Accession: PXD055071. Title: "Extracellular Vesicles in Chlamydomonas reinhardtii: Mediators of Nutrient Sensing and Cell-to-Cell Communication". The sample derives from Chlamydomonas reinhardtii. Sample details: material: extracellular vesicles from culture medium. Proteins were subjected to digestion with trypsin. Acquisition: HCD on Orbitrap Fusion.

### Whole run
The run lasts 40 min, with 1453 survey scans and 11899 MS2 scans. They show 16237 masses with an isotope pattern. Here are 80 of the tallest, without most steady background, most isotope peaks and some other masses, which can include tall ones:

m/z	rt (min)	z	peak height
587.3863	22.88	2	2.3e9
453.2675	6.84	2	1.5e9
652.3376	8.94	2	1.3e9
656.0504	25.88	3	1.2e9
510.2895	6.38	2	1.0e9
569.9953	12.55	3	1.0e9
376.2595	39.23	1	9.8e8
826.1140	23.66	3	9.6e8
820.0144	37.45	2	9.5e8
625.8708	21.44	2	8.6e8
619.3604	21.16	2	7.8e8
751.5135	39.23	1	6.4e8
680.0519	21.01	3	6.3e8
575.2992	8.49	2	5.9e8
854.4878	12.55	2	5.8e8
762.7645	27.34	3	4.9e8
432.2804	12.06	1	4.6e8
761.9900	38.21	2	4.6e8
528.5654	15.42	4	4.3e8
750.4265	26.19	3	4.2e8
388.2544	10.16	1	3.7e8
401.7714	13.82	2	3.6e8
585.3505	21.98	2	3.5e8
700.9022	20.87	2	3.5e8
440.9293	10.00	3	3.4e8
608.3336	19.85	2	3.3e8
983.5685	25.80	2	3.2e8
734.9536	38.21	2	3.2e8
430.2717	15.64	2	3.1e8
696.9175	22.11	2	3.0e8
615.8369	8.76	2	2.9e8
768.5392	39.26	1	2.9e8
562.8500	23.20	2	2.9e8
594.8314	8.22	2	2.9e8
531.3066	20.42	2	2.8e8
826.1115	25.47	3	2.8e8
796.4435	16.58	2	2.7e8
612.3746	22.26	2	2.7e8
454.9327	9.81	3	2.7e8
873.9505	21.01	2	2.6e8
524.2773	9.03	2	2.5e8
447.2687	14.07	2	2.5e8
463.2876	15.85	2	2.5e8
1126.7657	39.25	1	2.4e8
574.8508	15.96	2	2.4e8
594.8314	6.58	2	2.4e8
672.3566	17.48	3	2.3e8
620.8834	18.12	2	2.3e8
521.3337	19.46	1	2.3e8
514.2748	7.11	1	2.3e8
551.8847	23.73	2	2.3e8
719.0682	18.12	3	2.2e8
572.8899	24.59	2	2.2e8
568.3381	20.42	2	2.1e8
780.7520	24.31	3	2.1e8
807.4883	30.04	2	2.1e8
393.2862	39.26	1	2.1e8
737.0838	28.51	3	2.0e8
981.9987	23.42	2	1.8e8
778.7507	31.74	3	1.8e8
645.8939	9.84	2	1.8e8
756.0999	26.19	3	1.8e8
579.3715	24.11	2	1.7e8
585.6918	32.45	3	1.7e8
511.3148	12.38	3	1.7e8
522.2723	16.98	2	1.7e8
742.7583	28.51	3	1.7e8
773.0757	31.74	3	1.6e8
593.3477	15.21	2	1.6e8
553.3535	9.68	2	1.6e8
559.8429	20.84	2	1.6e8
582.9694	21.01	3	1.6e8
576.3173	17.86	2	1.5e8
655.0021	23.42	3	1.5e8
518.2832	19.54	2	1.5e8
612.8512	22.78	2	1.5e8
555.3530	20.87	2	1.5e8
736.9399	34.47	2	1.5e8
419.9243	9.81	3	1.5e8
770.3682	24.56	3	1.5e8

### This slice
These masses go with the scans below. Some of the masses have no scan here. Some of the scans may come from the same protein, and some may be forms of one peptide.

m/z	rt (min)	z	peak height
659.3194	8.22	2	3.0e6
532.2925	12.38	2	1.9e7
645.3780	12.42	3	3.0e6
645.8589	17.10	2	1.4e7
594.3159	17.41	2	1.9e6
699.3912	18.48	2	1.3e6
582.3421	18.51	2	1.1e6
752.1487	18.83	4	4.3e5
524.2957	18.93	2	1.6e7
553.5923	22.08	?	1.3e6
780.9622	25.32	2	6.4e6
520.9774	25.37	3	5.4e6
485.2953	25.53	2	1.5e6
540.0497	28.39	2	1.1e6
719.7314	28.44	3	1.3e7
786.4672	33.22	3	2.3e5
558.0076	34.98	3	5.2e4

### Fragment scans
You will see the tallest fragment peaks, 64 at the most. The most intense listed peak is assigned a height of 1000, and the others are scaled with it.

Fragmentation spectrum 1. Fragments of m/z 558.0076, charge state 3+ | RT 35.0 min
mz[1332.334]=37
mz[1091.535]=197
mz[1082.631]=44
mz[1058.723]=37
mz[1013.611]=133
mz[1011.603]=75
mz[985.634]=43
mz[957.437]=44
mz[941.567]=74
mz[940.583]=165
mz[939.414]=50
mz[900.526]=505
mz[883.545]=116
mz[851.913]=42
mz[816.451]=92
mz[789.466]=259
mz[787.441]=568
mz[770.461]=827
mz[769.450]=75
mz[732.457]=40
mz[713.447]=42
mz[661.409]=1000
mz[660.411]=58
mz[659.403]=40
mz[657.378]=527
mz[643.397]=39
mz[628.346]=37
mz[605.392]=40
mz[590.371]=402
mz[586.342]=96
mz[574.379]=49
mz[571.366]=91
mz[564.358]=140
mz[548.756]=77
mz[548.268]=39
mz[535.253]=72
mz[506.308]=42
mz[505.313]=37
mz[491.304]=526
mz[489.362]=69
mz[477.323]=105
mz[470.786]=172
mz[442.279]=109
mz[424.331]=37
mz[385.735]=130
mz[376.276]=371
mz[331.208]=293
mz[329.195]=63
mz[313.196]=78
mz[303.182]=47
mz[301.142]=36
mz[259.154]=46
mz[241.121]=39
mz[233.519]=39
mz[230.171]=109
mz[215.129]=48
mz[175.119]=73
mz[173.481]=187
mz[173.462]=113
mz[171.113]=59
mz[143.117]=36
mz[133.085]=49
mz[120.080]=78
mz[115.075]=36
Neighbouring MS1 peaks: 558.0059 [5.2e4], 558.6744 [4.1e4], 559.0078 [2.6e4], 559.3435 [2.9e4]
Peak annotations: internal LG-CO at 143.117, internal LG at 171.113, cleaved tag at 230.171, y4++ at 331.208, y1 at 376.276, y2 at 491.304, b3 at 586.342, y3 at 590.371, y4-H2O at 643.397, b4 at 657.378, y4 at 661.409, b5 at 770.461, y6 at 789.466, b6 at 883.545, b8 at 1011.603
What it could be: {"(+229.16)-NLEALLGAAVDK(+229.16)": "99%"}
Source protein: C2 domain-containing protein (CHLRE_06g254850v5, A0A2K3DM86)

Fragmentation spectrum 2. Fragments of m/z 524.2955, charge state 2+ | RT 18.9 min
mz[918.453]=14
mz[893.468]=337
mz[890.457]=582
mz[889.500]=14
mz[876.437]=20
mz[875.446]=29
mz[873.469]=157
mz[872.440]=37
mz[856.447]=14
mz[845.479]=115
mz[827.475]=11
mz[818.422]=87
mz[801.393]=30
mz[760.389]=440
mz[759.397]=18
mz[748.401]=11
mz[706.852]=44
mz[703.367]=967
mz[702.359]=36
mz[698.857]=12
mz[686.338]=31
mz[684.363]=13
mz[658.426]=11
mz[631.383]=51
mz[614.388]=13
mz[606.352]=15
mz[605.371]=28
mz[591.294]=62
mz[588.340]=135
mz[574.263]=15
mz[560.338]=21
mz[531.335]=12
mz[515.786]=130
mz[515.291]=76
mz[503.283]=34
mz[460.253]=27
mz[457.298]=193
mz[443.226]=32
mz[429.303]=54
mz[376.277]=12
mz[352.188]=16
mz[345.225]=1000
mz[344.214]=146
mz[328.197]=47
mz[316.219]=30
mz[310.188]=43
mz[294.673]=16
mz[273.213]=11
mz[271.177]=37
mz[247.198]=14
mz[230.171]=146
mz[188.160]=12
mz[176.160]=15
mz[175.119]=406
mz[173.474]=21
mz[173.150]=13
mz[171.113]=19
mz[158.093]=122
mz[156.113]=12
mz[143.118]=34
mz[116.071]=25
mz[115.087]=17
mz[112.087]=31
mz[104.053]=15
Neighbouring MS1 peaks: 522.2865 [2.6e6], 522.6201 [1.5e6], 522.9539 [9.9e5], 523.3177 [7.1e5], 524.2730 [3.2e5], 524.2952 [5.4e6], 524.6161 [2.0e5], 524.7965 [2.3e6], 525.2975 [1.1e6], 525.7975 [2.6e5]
Peak annotations: Imm-M at 104.053, Imm-R-NH3 at 112.087, internal GL-CO at 143.118, y1-NH3 at 158.093, internal GL at 171.113, y1 at 175.119, cleaved tag at 230.171, y2-NH3 at 271.177, a1 at 316.219, y3-NH3 at 328.197, b1 at 344.214, y3 at 345.225, a2 at 429.303, y4-NH3 at 443.226, b2 at 457.298, y4 at 460.253, precursor-H2O++ at 515.291, precursor-NH3++ at 515.786, y5-NH3 at 574.263, b3 at 588.340, y5 at 591.294, b4-NH3 at 686.338, b4 at 703.367, b5 at 760.389, a6 at 845.479, b6-NH3 at 856.447, b6 at 873.469
What it could be: {"(+229.16)-NLMDGLR": "99%"}
Source protein: Pherophorin domain-containing protein (CHLRE_02g095150v5, A0A2K3E1Y4)

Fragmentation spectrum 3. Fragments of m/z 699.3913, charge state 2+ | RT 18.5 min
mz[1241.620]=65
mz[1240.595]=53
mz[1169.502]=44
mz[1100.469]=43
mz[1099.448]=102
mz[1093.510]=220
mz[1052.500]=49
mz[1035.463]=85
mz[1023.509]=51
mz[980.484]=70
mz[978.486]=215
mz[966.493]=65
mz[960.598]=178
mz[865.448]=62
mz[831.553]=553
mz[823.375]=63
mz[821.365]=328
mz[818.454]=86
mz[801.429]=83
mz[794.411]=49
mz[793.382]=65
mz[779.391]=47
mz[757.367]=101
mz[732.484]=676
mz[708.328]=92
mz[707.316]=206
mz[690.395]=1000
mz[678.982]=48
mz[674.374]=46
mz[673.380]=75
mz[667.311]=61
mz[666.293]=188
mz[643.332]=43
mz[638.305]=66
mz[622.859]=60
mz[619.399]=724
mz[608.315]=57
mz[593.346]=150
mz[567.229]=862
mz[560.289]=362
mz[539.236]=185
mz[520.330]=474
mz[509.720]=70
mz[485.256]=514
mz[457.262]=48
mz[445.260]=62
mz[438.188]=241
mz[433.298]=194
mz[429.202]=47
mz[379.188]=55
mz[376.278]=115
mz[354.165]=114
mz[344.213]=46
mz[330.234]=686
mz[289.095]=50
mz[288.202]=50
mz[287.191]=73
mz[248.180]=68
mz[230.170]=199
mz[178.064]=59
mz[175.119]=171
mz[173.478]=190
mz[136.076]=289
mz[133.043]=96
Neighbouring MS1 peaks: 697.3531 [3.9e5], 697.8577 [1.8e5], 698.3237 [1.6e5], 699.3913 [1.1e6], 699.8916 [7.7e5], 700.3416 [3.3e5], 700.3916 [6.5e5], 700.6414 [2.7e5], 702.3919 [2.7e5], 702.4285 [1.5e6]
Peak annotations: cleaved tag at 230.170, b1 at 287.191, y1 at 376.278, y2 at 433.298, b2 at 438.188, y3 at 520.330, a3 at 539.236, b3 at 567.229, y4 at 619.399, a4 at 638.305, b4 at 666.293, precursor-H2O++ at 690.395, y5 at 732.484, b5 at 779.391, y6 at 831.553, y7 at 960.598
What it could be: {"(+229.16)-GC(+47.98)EVIVSGK(+229.16)": "90%"}
Source protein: 40S ribosomal protein S3 (CHLRE_02g102250v5, A0A2K3E2C7)

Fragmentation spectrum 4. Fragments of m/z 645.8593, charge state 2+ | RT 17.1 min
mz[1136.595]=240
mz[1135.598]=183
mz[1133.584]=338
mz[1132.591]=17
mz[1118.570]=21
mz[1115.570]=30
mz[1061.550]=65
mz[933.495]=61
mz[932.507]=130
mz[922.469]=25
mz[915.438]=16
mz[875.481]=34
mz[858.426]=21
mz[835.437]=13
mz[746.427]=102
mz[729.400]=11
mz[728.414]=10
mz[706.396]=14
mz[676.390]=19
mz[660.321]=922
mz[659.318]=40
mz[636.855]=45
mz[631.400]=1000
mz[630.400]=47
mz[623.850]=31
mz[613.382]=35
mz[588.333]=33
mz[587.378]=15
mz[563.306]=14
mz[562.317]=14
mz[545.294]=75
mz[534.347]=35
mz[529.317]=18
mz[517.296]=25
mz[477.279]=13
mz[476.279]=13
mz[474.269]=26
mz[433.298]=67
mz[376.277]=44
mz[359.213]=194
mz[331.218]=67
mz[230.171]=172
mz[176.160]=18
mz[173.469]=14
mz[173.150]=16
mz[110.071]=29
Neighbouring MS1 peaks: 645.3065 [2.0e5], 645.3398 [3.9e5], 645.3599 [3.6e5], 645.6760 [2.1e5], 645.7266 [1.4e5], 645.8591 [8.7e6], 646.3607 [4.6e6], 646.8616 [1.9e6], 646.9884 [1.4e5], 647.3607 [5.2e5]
Peak annotations: cleaved tag at 230.171, a1 at 331.218, b1 at 359.213, y1 at 376.277, y2 at 433.298, a2 at 517.296, y3 at 534.347, b2 at 545.294, y4 at 631.400, precursor-H2O++ at 636.855, b3 at 660.321, y5-H2O at 728.414, y5-NH3 at 729.400, y5 at 746.427, b5 at 858.426, b6 at 915.438, y6 at 932.507
What it could be: {"(+229.16)-EWDPTGK(+229.16)": "99%"}
Source protein: 40S ribosomal protein S3 (CHLRE_02g102250v5, A0A2K3E2C7)

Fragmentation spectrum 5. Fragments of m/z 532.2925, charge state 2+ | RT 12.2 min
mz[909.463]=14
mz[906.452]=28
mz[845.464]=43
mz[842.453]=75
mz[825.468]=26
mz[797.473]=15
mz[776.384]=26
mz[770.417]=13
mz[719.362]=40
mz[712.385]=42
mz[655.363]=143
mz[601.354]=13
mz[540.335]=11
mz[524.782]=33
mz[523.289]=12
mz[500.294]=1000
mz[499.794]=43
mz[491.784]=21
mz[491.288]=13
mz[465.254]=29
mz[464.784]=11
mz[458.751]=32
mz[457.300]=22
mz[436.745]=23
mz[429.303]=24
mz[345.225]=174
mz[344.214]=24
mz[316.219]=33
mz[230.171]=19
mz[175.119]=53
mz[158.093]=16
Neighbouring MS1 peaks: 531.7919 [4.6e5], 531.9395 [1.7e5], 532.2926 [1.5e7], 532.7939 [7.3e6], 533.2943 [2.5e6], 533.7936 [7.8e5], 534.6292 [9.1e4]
Against scan 2, this peptide measures about 15.99 Da heavier. Shared peaks include scan 2's b1, b2, y1 and y3. Shifted by that mass: scan 2's b4 to 719.362, b5 to 776.384.
Peak annotations: y1-NH3 at 158.093, y1 at 175.119, cleaved tag at 230.171, a1 at 316.219, b1 at 344.214, y3 at 345.225, a2 at 429.303, b2 at 457.300, precursor-CH4SO++ at 500.294, precursor-H2O++ at 523.289, b3-CH4SO at 540.335, b4-CH4SO at 655.363, b5-CH4SO at 712.385, b4 at 719.362, b5 at 776.384, b6-CH4SO at 825.468
What it could be: {"(+229.16)-NLM(+15.99)DGLR": "99%"}
Source protein: Pherophorin domain-containing protein (CHLRE_02g095150v5, A0A2K3E1Y4)

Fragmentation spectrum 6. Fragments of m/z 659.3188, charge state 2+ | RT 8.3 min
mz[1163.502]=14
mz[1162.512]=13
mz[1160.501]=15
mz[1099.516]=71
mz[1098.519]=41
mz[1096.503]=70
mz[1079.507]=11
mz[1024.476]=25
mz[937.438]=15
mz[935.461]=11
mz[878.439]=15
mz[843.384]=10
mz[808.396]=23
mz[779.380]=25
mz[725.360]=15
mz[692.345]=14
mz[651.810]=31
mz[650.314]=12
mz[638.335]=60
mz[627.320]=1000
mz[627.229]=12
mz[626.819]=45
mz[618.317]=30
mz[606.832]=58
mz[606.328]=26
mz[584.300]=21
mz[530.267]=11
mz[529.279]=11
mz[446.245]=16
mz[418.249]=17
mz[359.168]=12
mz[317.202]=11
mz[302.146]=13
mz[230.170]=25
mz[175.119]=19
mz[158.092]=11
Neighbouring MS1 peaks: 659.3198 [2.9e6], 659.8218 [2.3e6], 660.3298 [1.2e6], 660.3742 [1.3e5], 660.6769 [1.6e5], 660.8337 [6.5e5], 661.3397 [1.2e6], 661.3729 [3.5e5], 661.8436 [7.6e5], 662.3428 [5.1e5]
Peak annotations: y1-NH3 at 158.092, y1 at 175.119, cleaved tag at 230.170, y3-NH3 at 302.146, b1 at 317.202, y4-NH3 at 359.168, a2 at 418.249, b2 at 446.245, b3-CH4SO at 529.279, precursor-CH4SO++ at 627.320, precursor-H2O++ at 650.314, b4-CH4SO at 692.345, y7 at 725.360, b5-CH4SO at 779.380, y8-CH4SO at 808.396, b5 at 843.384, y9-CH4SO at 937.438
What it could be: {"(+229.16)-SEM(+15.99)YSVGSGR": "90%"}
Source protein: Uncharacterized protein (CHLRE_06g291100v5, A0A2K3DQ90)

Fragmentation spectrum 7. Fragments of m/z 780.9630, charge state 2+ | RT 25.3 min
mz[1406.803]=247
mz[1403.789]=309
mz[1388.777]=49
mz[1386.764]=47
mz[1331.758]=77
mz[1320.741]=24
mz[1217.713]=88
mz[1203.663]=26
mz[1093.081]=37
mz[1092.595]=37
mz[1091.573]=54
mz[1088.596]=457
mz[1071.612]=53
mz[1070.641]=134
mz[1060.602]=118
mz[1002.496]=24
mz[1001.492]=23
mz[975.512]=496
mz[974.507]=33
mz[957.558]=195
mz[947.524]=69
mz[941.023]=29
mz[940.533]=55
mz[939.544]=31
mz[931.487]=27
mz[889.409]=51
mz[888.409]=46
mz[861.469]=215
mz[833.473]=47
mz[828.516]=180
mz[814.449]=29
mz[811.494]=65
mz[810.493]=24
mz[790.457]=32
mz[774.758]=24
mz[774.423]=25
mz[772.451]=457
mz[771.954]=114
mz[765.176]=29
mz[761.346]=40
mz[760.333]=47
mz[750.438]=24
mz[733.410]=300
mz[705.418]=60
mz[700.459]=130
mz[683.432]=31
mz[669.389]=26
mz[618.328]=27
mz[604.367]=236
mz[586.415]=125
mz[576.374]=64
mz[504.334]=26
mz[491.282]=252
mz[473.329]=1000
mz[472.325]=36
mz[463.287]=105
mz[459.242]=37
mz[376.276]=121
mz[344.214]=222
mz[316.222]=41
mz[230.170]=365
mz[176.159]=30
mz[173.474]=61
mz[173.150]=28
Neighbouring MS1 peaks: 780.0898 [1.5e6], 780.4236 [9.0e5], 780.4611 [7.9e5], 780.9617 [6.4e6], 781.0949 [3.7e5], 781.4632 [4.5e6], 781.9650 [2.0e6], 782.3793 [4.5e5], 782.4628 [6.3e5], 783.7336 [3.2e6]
Peak annotations: cleaved tag at 230.170, a1 at 316.222, b1 at 344.214, y1 at 376.276, a2 at 463.287, y2 at 473.329, b2 at 491.282, a3 at 576.374, y3 at 586.415, b3 at 604.367, y4-NH3 at 683.432, y4 at 700.459, a4 at 705.418, b4 at 733.410, precursor-H2O++ at 771.954, precursor-NH3++ at 772.451, y5-NH3 at 811.494, y5 at 828.516, a5 at 833.473, b5 at 861.469, y6-H2O at 939.544, y6-NH3 at 940.533, y6 at 957.558, b6 at 975.512, a7 at 1060.602, y7 at 1070.641, b7 at 1088.596, y8 at 1217.713
What it could be: {"(+229.16)-NFLEQNLPK(+229.16)": "99%"}
Source protein: Nucleolar protein 56 (CHLRE_12g525200v5, A0A2K3D4E7)

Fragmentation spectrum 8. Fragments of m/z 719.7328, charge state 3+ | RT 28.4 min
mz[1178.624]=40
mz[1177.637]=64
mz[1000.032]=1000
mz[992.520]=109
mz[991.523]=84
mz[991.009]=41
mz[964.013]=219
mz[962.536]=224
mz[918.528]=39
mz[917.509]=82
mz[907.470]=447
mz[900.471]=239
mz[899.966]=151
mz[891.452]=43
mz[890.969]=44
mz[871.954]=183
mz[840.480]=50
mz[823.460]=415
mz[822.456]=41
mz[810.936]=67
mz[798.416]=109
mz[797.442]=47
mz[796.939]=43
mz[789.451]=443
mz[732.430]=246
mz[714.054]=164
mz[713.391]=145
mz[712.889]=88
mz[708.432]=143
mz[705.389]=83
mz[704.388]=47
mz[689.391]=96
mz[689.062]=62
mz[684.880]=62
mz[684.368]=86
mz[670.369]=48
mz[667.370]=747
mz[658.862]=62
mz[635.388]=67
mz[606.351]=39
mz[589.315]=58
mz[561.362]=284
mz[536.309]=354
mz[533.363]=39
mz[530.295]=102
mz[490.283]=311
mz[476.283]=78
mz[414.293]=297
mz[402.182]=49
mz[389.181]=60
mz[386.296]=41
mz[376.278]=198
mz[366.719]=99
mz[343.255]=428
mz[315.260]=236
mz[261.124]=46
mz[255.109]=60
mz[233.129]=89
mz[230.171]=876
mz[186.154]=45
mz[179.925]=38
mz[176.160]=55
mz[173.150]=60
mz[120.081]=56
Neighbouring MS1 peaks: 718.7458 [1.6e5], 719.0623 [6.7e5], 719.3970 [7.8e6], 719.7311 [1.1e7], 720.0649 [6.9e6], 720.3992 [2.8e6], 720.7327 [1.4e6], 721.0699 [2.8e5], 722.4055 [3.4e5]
Peak annotations: Imm-F at 120.081, cleaved tag at 230.171, internal PY-CO at 233.129, internal PY at 261.124, a1 at 315.260, b1 at 343.255, y4++ at 366.719, y1 at 376.278, a2 at 386.296, internal PYQ at 389.181, b2 at 414.293, b6++ at 490.283, b7-NH3++ at 530.295, a3 at 533.363, y2 at 536.309, b3 at 561.362, y8++ at 589.315, y9-NH3++ at 658.862, y9++ at 667.370, b9++ at 684.368, b4 at 708.432, b10++ at 712.889, precursor-H2O+++ at 713.391, y4 at 732.430, y5 at 789.451, y11++ at 798.416, b12++ at 810.936, b5 at 823.460, y12++ at 871.954, y13++ at 907.470, y6 at 917.509, b6-NH3 at 962.536, y8 at 1177.637
What it could be: {"(+229.16)-LAFFDRPYQGPVC(+57.02)K(+229.16) isolated at M+1": "99%"}
Source protein: Pherophorin domain-containing protein (CHLRE_02g095150v5, A0A2K3E1Y4)

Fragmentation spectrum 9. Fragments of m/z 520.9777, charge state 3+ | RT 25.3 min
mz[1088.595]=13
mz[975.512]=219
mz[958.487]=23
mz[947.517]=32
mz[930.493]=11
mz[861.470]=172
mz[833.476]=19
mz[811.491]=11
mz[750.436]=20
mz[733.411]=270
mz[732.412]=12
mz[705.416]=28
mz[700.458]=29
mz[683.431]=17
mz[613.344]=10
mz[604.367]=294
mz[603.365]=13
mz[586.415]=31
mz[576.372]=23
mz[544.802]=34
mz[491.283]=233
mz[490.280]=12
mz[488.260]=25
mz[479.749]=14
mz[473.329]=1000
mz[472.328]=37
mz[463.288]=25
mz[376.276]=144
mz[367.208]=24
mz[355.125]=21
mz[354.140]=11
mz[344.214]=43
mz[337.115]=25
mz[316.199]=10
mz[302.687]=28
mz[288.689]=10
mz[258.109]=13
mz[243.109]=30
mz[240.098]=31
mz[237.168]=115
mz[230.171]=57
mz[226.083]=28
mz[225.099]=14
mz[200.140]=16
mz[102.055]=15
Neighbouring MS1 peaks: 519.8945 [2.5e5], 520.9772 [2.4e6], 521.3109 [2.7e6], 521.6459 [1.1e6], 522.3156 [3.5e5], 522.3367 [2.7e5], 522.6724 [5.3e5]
Same neutral mass as scan 7, in a different charge state and at about the same time. Shared peaks include scan 7's b4, b5, b6, b7, y1, y2, y3 and y4.
Peak annotations: Imm-E at 102.055, cleaved tag at 230.171, y2++ at 237.168, internal EQ-H2O at 240.098, internal QN at 243.109, internal EQ at 258.109, b1 at 344.214, y1 at 376.276, a2 at 463.288, y2 at 473.329, b2 at 491.283, a3 at 576.372, y3 at 586.415, b3 at 604.367, y4-NH3 at 683.431, y4 at 700.458, a4 at 705.416, b4 at 733.411, y5-NH3 at 811.491, a5 at 833.476, b5 at 861.470, a6 at 947.517, b6-NH3 at 958.487, b6 at 975.512, b7 at 1088.595
What it could be: {"(+229.16)-NFLEQNLPK(+229.16)": "99%"}
Source protein: Nucleolar protein 56 (CHLRE_12g525200v5, A0A2K3D4E7)

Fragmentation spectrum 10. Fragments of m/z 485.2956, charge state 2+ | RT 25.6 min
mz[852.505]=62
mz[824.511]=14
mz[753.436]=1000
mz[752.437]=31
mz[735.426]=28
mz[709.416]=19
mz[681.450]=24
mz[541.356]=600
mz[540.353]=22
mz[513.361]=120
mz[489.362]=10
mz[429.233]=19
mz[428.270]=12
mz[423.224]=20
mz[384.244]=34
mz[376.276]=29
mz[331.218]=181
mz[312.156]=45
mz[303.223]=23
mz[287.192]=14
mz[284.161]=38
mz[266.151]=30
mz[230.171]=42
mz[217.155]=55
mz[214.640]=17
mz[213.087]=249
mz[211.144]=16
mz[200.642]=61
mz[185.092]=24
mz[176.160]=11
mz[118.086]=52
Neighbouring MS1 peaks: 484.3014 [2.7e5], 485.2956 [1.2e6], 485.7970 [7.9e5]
Peak annotations: y1 at 118.086, internal PD-CO at 185.092, internal PL at 211.144, internal PD at 213.087, y2 at 217.155, cleaved tag at 230.171, a1 at 303.223, internal PDV at 312.156, b1 at 331.218, internal PLPD at 423.224, b2 at 428.270, y4 at 429.233, a3 at 513.361, b3 at 541.356, b5-H2O at 735.426, b5 at 753.436, a6 at 824.511, b6 at 852.505
What it could be: {"(+229.16)-TPLPDVV": "95%"}
Source protein: 40S ribosomal protein S3 (CHLRE_02g102250v5, A0A2K3E2C7)

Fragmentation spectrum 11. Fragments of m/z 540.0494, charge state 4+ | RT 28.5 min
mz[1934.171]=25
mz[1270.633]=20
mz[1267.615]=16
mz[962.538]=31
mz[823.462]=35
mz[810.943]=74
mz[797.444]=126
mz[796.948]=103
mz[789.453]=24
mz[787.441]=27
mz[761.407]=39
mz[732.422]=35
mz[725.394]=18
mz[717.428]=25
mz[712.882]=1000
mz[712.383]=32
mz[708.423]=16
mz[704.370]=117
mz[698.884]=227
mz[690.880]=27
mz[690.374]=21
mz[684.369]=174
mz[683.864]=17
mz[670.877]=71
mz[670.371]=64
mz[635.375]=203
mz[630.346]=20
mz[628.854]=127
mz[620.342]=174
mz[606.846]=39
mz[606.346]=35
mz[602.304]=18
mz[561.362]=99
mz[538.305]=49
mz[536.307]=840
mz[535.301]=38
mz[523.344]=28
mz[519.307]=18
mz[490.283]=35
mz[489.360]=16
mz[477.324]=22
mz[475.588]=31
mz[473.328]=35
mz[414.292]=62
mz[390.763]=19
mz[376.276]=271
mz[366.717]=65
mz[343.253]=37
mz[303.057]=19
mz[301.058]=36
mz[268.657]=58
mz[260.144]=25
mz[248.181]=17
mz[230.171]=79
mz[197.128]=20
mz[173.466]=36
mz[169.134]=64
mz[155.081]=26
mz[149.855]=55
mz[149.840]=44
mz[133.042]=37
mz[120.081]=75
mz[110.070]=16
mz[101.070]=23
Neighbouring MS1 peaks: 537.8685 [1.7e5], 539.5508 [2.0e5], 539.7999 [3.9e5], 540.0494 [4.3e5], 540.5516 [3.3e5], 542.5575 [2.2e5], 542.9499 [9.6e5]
Peak annotations: Imm-Q at 101.070, Imm-F at 120.081, Imm-C(cam) at 133.042, internal GP at 155.081, internal PV-CO at 169.134, internal PV at 197.128, cleaved tag at 230.171, y2-NH3++ at 260.144, y2++ at 268.657, b1 at 343.253, y4++ at 366.717, y1 at 376.276, b2 at 414.292, b6++ at 490.283, precursor-H2O++++ at 535.301, y2 at 536.307, b3 at 561.362, b8++ at 620.342, y3 at 635.375, b9++ at 684.369, b10-NH3++ at 704.370, b4 at 708.423, b10++ at 712.882, y4 at 732.422, b11++ at 761.407, y5 at 789.453, b12++ at 810.943, b5 at 823.462, b6-NH3 at 962.538
What it could be: {"(+229.16)-LAFFDRPYQGPVC(+57.02)K(+229.16) isolated at M+1": "99%"}
Source protein: Pherophorin domain-containing protein (CHLRE_02g095150v5, A0A2K3E1Y4)

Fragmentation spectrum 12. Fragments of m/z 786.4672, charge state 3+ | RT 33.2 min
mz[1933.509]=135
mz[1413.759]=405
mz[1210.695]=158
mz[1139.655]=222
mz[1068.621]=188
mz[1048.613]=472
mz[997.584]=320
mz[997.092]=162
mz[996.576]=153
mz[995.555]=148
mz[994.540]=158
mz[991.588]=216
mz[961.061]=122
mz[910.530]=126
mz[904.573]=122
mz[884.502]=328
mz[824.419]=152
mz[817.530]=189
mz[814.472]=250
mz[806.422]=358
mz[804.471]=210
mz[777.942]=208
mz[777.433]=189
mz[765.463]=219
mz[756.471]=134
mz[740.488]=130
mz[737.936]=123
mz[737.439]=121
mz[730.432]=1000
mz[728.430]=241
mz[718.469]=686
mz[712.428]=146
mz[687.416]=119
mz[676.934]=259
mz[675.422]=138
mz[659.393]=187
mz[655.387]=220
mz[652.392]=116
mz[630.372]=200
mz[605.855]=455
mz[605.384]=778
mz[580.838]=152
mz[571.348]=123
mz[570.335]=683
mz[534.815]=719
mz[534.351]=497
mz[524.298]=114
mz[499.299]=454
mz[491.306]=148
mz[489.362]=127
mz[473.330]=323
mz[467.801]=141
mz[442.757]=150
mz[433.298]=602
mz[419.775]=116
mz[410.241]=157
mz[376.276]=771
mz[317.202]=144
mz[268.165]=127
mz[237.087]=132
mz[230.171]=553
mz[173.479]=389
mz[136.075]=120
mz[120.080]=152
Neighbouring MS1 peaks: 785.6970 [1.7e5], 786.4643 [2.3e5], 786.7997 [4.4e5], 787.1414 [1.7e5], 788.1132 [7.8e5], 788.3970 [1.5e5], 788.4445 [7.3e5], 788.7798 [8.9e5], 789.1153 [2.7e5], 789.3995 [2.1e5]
Peak annotations: cleaved tag at 230.171, internal PGL at 268.165, y1 at 376.276, internal PGLAA at 410.241, y2 at 433.298, y3 at 534.351, y4 at 605.384, b5 at 659.393, b6-H2O at 712.428, y5 at 718.469, y14-H2O++ at 728.430, b6 at 730.432, y14++ at 737.439, y14++ 13C at 737.936, y16++ at 814.472, y6 at 817.530, b8 at 884.502, y7 at 904.573, y8 at 991.588, b9 at 997.584, y9 at 1048.613, b10 at 1068.621, b11 at 1139.655, b12 at 1210.695
What it could be: {"(+229.16)-ASVATAPGLAAAVGSSVLATGK(+229.16)": "99%"}
Source protein: Uncharacterized protein (CHLRE_12g509750v5, A8IKI9)

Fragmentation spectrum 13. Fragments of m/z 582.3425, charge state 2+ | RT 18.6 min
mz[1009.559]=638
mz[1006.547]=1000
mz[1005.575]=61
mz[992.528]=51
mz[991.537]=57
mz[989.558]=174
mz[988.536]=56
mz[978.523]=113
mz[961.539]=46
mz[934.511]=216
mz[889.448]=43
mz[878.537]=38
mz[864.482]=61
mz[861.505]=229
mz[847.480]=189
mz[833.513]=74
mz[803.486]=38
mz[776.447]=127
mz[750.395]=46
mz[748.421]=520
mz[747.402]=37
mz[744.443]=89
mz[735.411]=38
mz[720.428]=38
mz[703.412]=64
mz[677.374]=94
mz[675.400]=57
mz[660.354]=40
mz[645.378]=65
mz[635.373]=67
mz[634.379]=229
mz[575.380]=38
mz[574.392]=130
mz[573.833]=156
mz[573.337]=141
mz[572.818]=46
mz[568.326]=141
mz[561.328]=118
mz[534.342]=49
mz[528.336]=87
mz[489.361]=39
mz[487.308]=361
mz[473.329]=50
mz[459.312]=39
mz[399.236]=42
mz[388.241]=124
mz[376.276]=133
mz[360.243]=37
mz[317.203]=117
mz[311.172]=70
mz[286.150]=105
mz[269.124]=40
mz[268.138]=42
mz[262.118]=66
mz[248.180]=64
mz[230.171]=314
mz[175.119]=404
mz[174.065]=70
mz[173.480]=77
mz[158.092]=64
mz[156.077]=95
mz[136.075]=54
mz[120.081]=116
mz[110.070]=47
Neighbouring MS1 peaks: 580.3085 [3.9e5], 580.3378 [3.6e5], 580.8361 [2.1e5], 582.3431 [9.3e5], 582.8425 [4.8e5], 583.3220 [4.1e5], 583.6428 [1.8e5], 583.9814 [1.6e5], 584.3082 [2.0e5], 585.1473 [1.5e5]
Peak annotations: Imm-F at 120.081, y1-NH3 at 158.092, y1 at 175.119, cleaved tag at 230.171, internal FN at 262.118, y2-NH3 at 286.150, b1 at 317.203, a2 at 360.243, b2 at 388.241, y3-NH3 at 399.236, a3 at 459.312, b3 at 487.308, precursor-H2O++ at 573.337, precursor-NH3++ at 573.833, b4 at 634.379, y5-NH3 at 660.354, y5 at 677.374, a5 at 720.428, b5 at 748.421, y6 at 776.447, a6 at 833.513, y7 at 847.480, b6 at 861.505, b7 at 989.558
What it could be: {"(+229.16)-SAVFNLQR": "99%"}
Source protein: Pherophorin domain-containing protein (CHLRE_02g095150v5, A0A2K3E1Y4)

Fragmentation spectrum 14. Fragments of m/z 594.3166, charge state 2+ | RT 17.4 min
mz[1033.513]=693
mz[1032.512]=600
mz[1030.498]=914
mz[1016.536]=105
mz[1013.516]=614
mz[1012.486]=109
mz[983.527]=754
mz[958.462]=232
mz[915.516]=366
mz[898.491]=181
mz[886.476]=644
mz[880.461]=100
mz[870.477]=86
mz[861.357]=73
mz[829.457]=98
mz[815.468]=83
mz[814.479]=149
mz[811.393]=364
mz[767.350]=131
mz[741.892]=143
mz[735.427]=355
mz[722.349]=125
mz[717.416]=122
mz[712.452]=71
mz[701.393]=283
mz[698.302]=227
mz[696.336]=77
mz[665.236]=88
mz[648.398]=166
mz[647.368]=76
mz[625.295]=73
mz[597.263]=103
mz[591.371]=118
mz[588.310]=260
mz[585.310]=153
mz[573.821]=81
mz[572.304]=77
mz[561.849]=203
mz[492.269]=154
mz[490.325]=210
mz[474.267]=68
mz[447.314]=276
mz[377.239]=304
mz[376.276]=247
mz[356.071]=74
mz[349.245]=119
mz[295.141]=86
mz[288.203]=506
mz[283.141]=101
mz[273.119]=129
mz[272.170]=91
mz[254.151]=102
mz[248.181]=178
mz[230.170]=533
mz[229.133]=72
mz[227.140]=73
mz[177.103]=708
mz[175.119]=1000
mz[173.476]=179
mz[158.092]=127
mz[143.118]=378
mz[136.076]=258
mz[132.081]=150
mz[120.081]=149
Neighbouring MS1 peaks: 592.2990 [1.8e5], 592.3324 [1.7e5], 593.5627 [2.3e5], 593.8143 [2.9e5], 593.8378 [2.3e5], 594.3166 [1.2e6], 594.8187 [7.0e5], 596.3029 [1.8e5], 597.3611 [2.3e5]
Peak annotations: Imm-F at 120.081, Imm-Y at 136.076, y1-NH3 at 158.092, y1 at 175.119, cleaved tag at 230.170, y2-NH3 at 273.119, a1 at 349.245, b1 at 377.239, b2 at 490.325, precursor-H2O++ at 585.310, b3 at 591.371, y5 at 597.263, b4 at 648.398, y6 at 698.302, b5-H2O at 717.416, b5 at 735.427, y7 at 811.393, b6 at 898.491, b7 at 1013.516
What it could be: {"(+229.16)-FITGSYDR": "99%"}
Source protein: Dynein assembly factor with WD repeat domains 1 (DAW1, Q3Y8L7)

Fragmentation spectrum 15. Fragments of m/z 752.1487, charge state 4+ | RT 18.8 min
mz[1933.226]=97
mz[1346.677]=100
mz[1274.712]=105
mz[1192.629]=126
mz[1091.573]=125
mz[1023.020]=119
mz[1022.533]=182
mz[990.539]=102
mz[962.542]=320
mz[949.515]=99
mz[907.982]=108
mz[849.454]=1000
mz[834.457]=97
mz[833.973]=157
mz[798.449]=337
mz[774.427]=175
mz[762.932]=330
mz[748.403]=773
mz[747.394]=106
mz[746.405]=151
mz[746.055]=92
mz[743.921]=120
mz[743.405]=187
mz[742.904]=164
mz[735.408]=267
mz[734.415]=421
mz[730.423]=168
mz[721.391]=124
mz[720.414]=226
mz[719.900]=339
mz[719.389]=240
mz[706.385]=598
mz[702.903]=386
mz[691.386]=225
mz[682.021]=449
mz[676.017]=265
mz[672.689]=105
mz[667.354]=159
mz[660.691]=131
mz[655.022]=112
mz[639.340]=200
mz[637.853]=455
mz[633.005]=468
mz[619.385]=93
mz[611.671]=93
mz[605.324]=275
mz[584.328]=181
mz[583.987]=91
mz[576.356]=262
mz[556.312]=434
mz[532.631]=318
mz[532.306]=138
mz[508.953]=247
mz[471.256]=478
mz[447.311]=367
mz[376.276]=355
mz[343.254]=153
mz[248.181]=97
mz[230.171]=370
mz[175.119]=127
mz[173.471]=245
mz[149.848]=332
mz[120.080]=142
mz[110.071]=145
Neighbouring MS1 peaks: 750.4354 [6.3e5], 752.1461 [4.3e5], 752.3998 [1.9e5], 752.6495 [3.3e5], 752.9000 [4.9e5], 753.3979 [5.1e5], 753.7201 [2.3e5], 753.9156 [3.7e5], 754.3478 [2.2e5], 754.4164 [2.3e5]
Peak annotations: Imm-H at 110.071, cleaved tag at 230.171, y1 at 376.276, y2 at 447.311, b9+++ at 471.256, b10+++ at 508.953, b11+++ at 532.631, b12+++ at 556.312, y3 at 576.356, b13+++ at 605.324, b8++ at 637.853, b15+++ at 682.021, y4 at 691.386, b9++ at 706.385, y5 at 748.403, b10++ at 762.932, b11++ at 798.449, b12++ at 833.973, y6 at 849.454, y7 at 962.542, b15++ at 1022.533, y8 at 1091.573, y9 at 1192.629, b8 at 1274.712
What it could be: {"(+229.16)-DK(+229.16)GGLSEEHLAAM(+15.99)TEITGDEAK(+229.16)": "99%"}
Source protein: Nucleolar protein 56 (CHLRE_12g525200v5, A0A2K3D4E7)

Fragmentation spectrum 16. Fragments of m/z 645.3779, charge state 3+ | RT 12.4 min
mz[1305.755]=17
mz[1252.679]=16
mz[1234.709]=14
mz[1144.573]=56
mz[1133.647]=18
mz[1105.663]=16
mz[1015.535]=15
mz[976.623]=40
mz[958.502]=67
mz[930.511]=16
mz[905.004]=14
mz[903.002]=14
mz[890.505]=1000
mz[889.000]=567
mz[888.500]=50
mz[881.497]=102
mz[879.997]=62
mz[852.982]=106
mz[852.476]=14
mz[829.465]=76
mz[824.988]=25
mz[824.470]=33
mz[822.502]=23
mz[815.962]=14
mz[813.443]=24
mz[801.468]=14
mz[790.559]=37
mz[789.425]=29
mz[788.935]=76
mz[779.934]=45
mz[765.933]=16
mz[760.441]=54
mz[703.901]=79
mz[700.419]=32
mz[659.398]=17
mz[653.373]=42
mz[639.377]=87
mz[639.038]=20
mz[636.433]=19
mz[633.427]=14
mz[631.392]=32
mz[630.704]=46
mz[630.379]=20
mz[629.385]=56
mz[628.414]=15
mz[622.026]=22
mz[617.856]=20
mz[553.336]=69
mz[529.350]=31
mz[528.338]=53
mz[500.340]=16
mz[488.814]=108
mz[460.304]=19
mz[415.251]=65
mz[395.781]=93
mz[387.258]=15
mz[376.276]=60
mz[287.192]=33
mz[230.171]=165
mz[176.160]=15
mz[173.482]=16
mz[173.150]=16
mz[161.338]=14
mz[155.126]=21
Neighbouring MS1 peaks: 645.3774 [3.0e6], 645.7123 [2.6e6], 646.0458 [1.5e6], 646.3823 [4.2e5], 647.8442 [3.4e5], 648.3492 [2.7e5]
Peak annotations: cleaved tag at 230.171, b1 at 287.192, y1 at 376.276, a2 at 387.258, y3++ at 395.781, b2 at 415.251, y4++ at 460.304, y5++ at 488.814, a3 at 500.340, b3 at 528.338, y6++ at 553.336, y7++ at 617.856, b4 at 629.385, precursor-H2O+++ at 639.377, y8++ at 653.373, b5 at 700.419, y9++ at 703.901, y10++ at 760.441, b11++ at 779.934, y3 at 790.559, a6 at 801.468, y11-NH3++ at 815.962, y11++ at 824.470, b6 at 829.465, a7 at 930.511, b7 at 958.502, y5 at 976.623, b8 at 1015.535, y6 at 1105.663, b9 at 1144.573, y7 at 1234.709, y8 at 1305.755
What it could be: {"(+229.16)-GQLTAEEGEGK(+229.16)K(+229.16)": "99%"}
Source protein: Nucleolar protein 56 (CHLRE_12g525200v5, A0A2K3D4E7)

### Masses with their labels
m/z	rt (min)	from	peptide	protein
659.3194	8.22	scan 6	(+229.16)-SEM(+15.99)YSVGSGR	Uncharacterized protein (A0A2K3DQ90)
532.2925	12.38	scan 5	(+229.16)-NLM(+15.99)DGLR	Pherophorin domain-containing protein (A0A2K3E1Y4)
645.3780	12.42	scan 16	(+229.16)-GQLTAEEGEGK(+229.16)K(+229.16)	Nucleolar protein 56 (A0A2K3D4E7)
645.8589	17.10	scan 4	(+229.16)-EWDPTGK(+229.16)	40S ribosomal protein S3 (A0A2K3E2C7)
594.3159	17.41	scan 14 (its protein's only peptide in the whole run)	(+229.16)-FITGSYDR	DAW1 (rests on one peptide)
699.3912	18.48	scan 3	(+229.16)-GC(+47.98)EVIVSGK(+229.16)	40S ribosomal protein S3 (A0A2K3E2C7)
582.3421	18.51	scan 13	(+229.16)-SAVFNLQR	Pherophorin domain-containing protein (A0A2K3E1Y4)
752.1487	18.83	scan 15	(+229.16)-DK(+229.16)GGLSEEHLAAM(+15.99)TEITGDEAK(+229.16)	Nucleolar protein 56 (A0A2K3D4E7)
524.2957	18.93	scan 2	(+229.16)-NLMDGLR	Pherophorin domain-containing protein (A0A2K3E1Y4)
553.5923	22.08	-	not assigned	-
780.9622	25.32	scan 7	(+229.16)-NFLEQNLPK(+229.16)	Nucleolar protein 56 (A0A2K3D4E7)
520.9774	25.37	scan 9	(+229.16)-NFLEQNLPK(+229.16)	Nucleolar protein 56 (A0A2K3D4E7)
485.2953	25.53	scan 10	(+229.16)-TPLPDVV	40S ribosomal protein S3 (A0A2K3E2C7)
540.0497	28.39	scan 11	(+229.16)-LAFFDRPYQGPVC(+57.02)K(+229.16) isolated at M+1	Pherophorin domain-containing protein (A0A2K3E1Y4)
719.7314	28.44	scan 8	(+229.16)-LAFFDRPYQGPVC(+57.02)K(+229.16) isolated at M+1	Pherophorin domain-containing protein (A0A2K3E1Y4)
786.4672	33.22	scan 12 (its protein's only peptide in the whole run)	(+229.16)-ASVATAPGLAAAVGSSVLATGK(+229.16)	Uncharacterized protein (A8IKI9) (rests on one peptide)
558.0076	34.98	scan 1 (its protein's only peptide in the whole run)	(+229.16)-NLEALLGAAVDK(+229.16)	C2 domain-containing protein (A0A2K3DM86) (rests on one peptide)

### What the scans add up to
- Scans 2, 5, 8, 11 and 13: 3 peptides of Pherophorin domain-containing protein (CHLRE_02g095150v5, A0A2K3E1Y4). These scans cover residues 215-222, 750-763 and 975-981 of its 1094 residues.
- Scans 3, 4 and 10: 3 peptides of 40S ribosomal protein S3 (CHLRE_02g102250v5, A0A2K3E2C7). These scans cover residues 90-98, 148-154 and 159-165 of its 187 residues.
- Scans 7, 9, 15 and 16: 3 peptides of Nucleolar protein 56 (CHLRE_12g525200v5, A0A2K3D4E7). These scans cover residues 77-85, 221-242 and 432-443 of its 503 residues.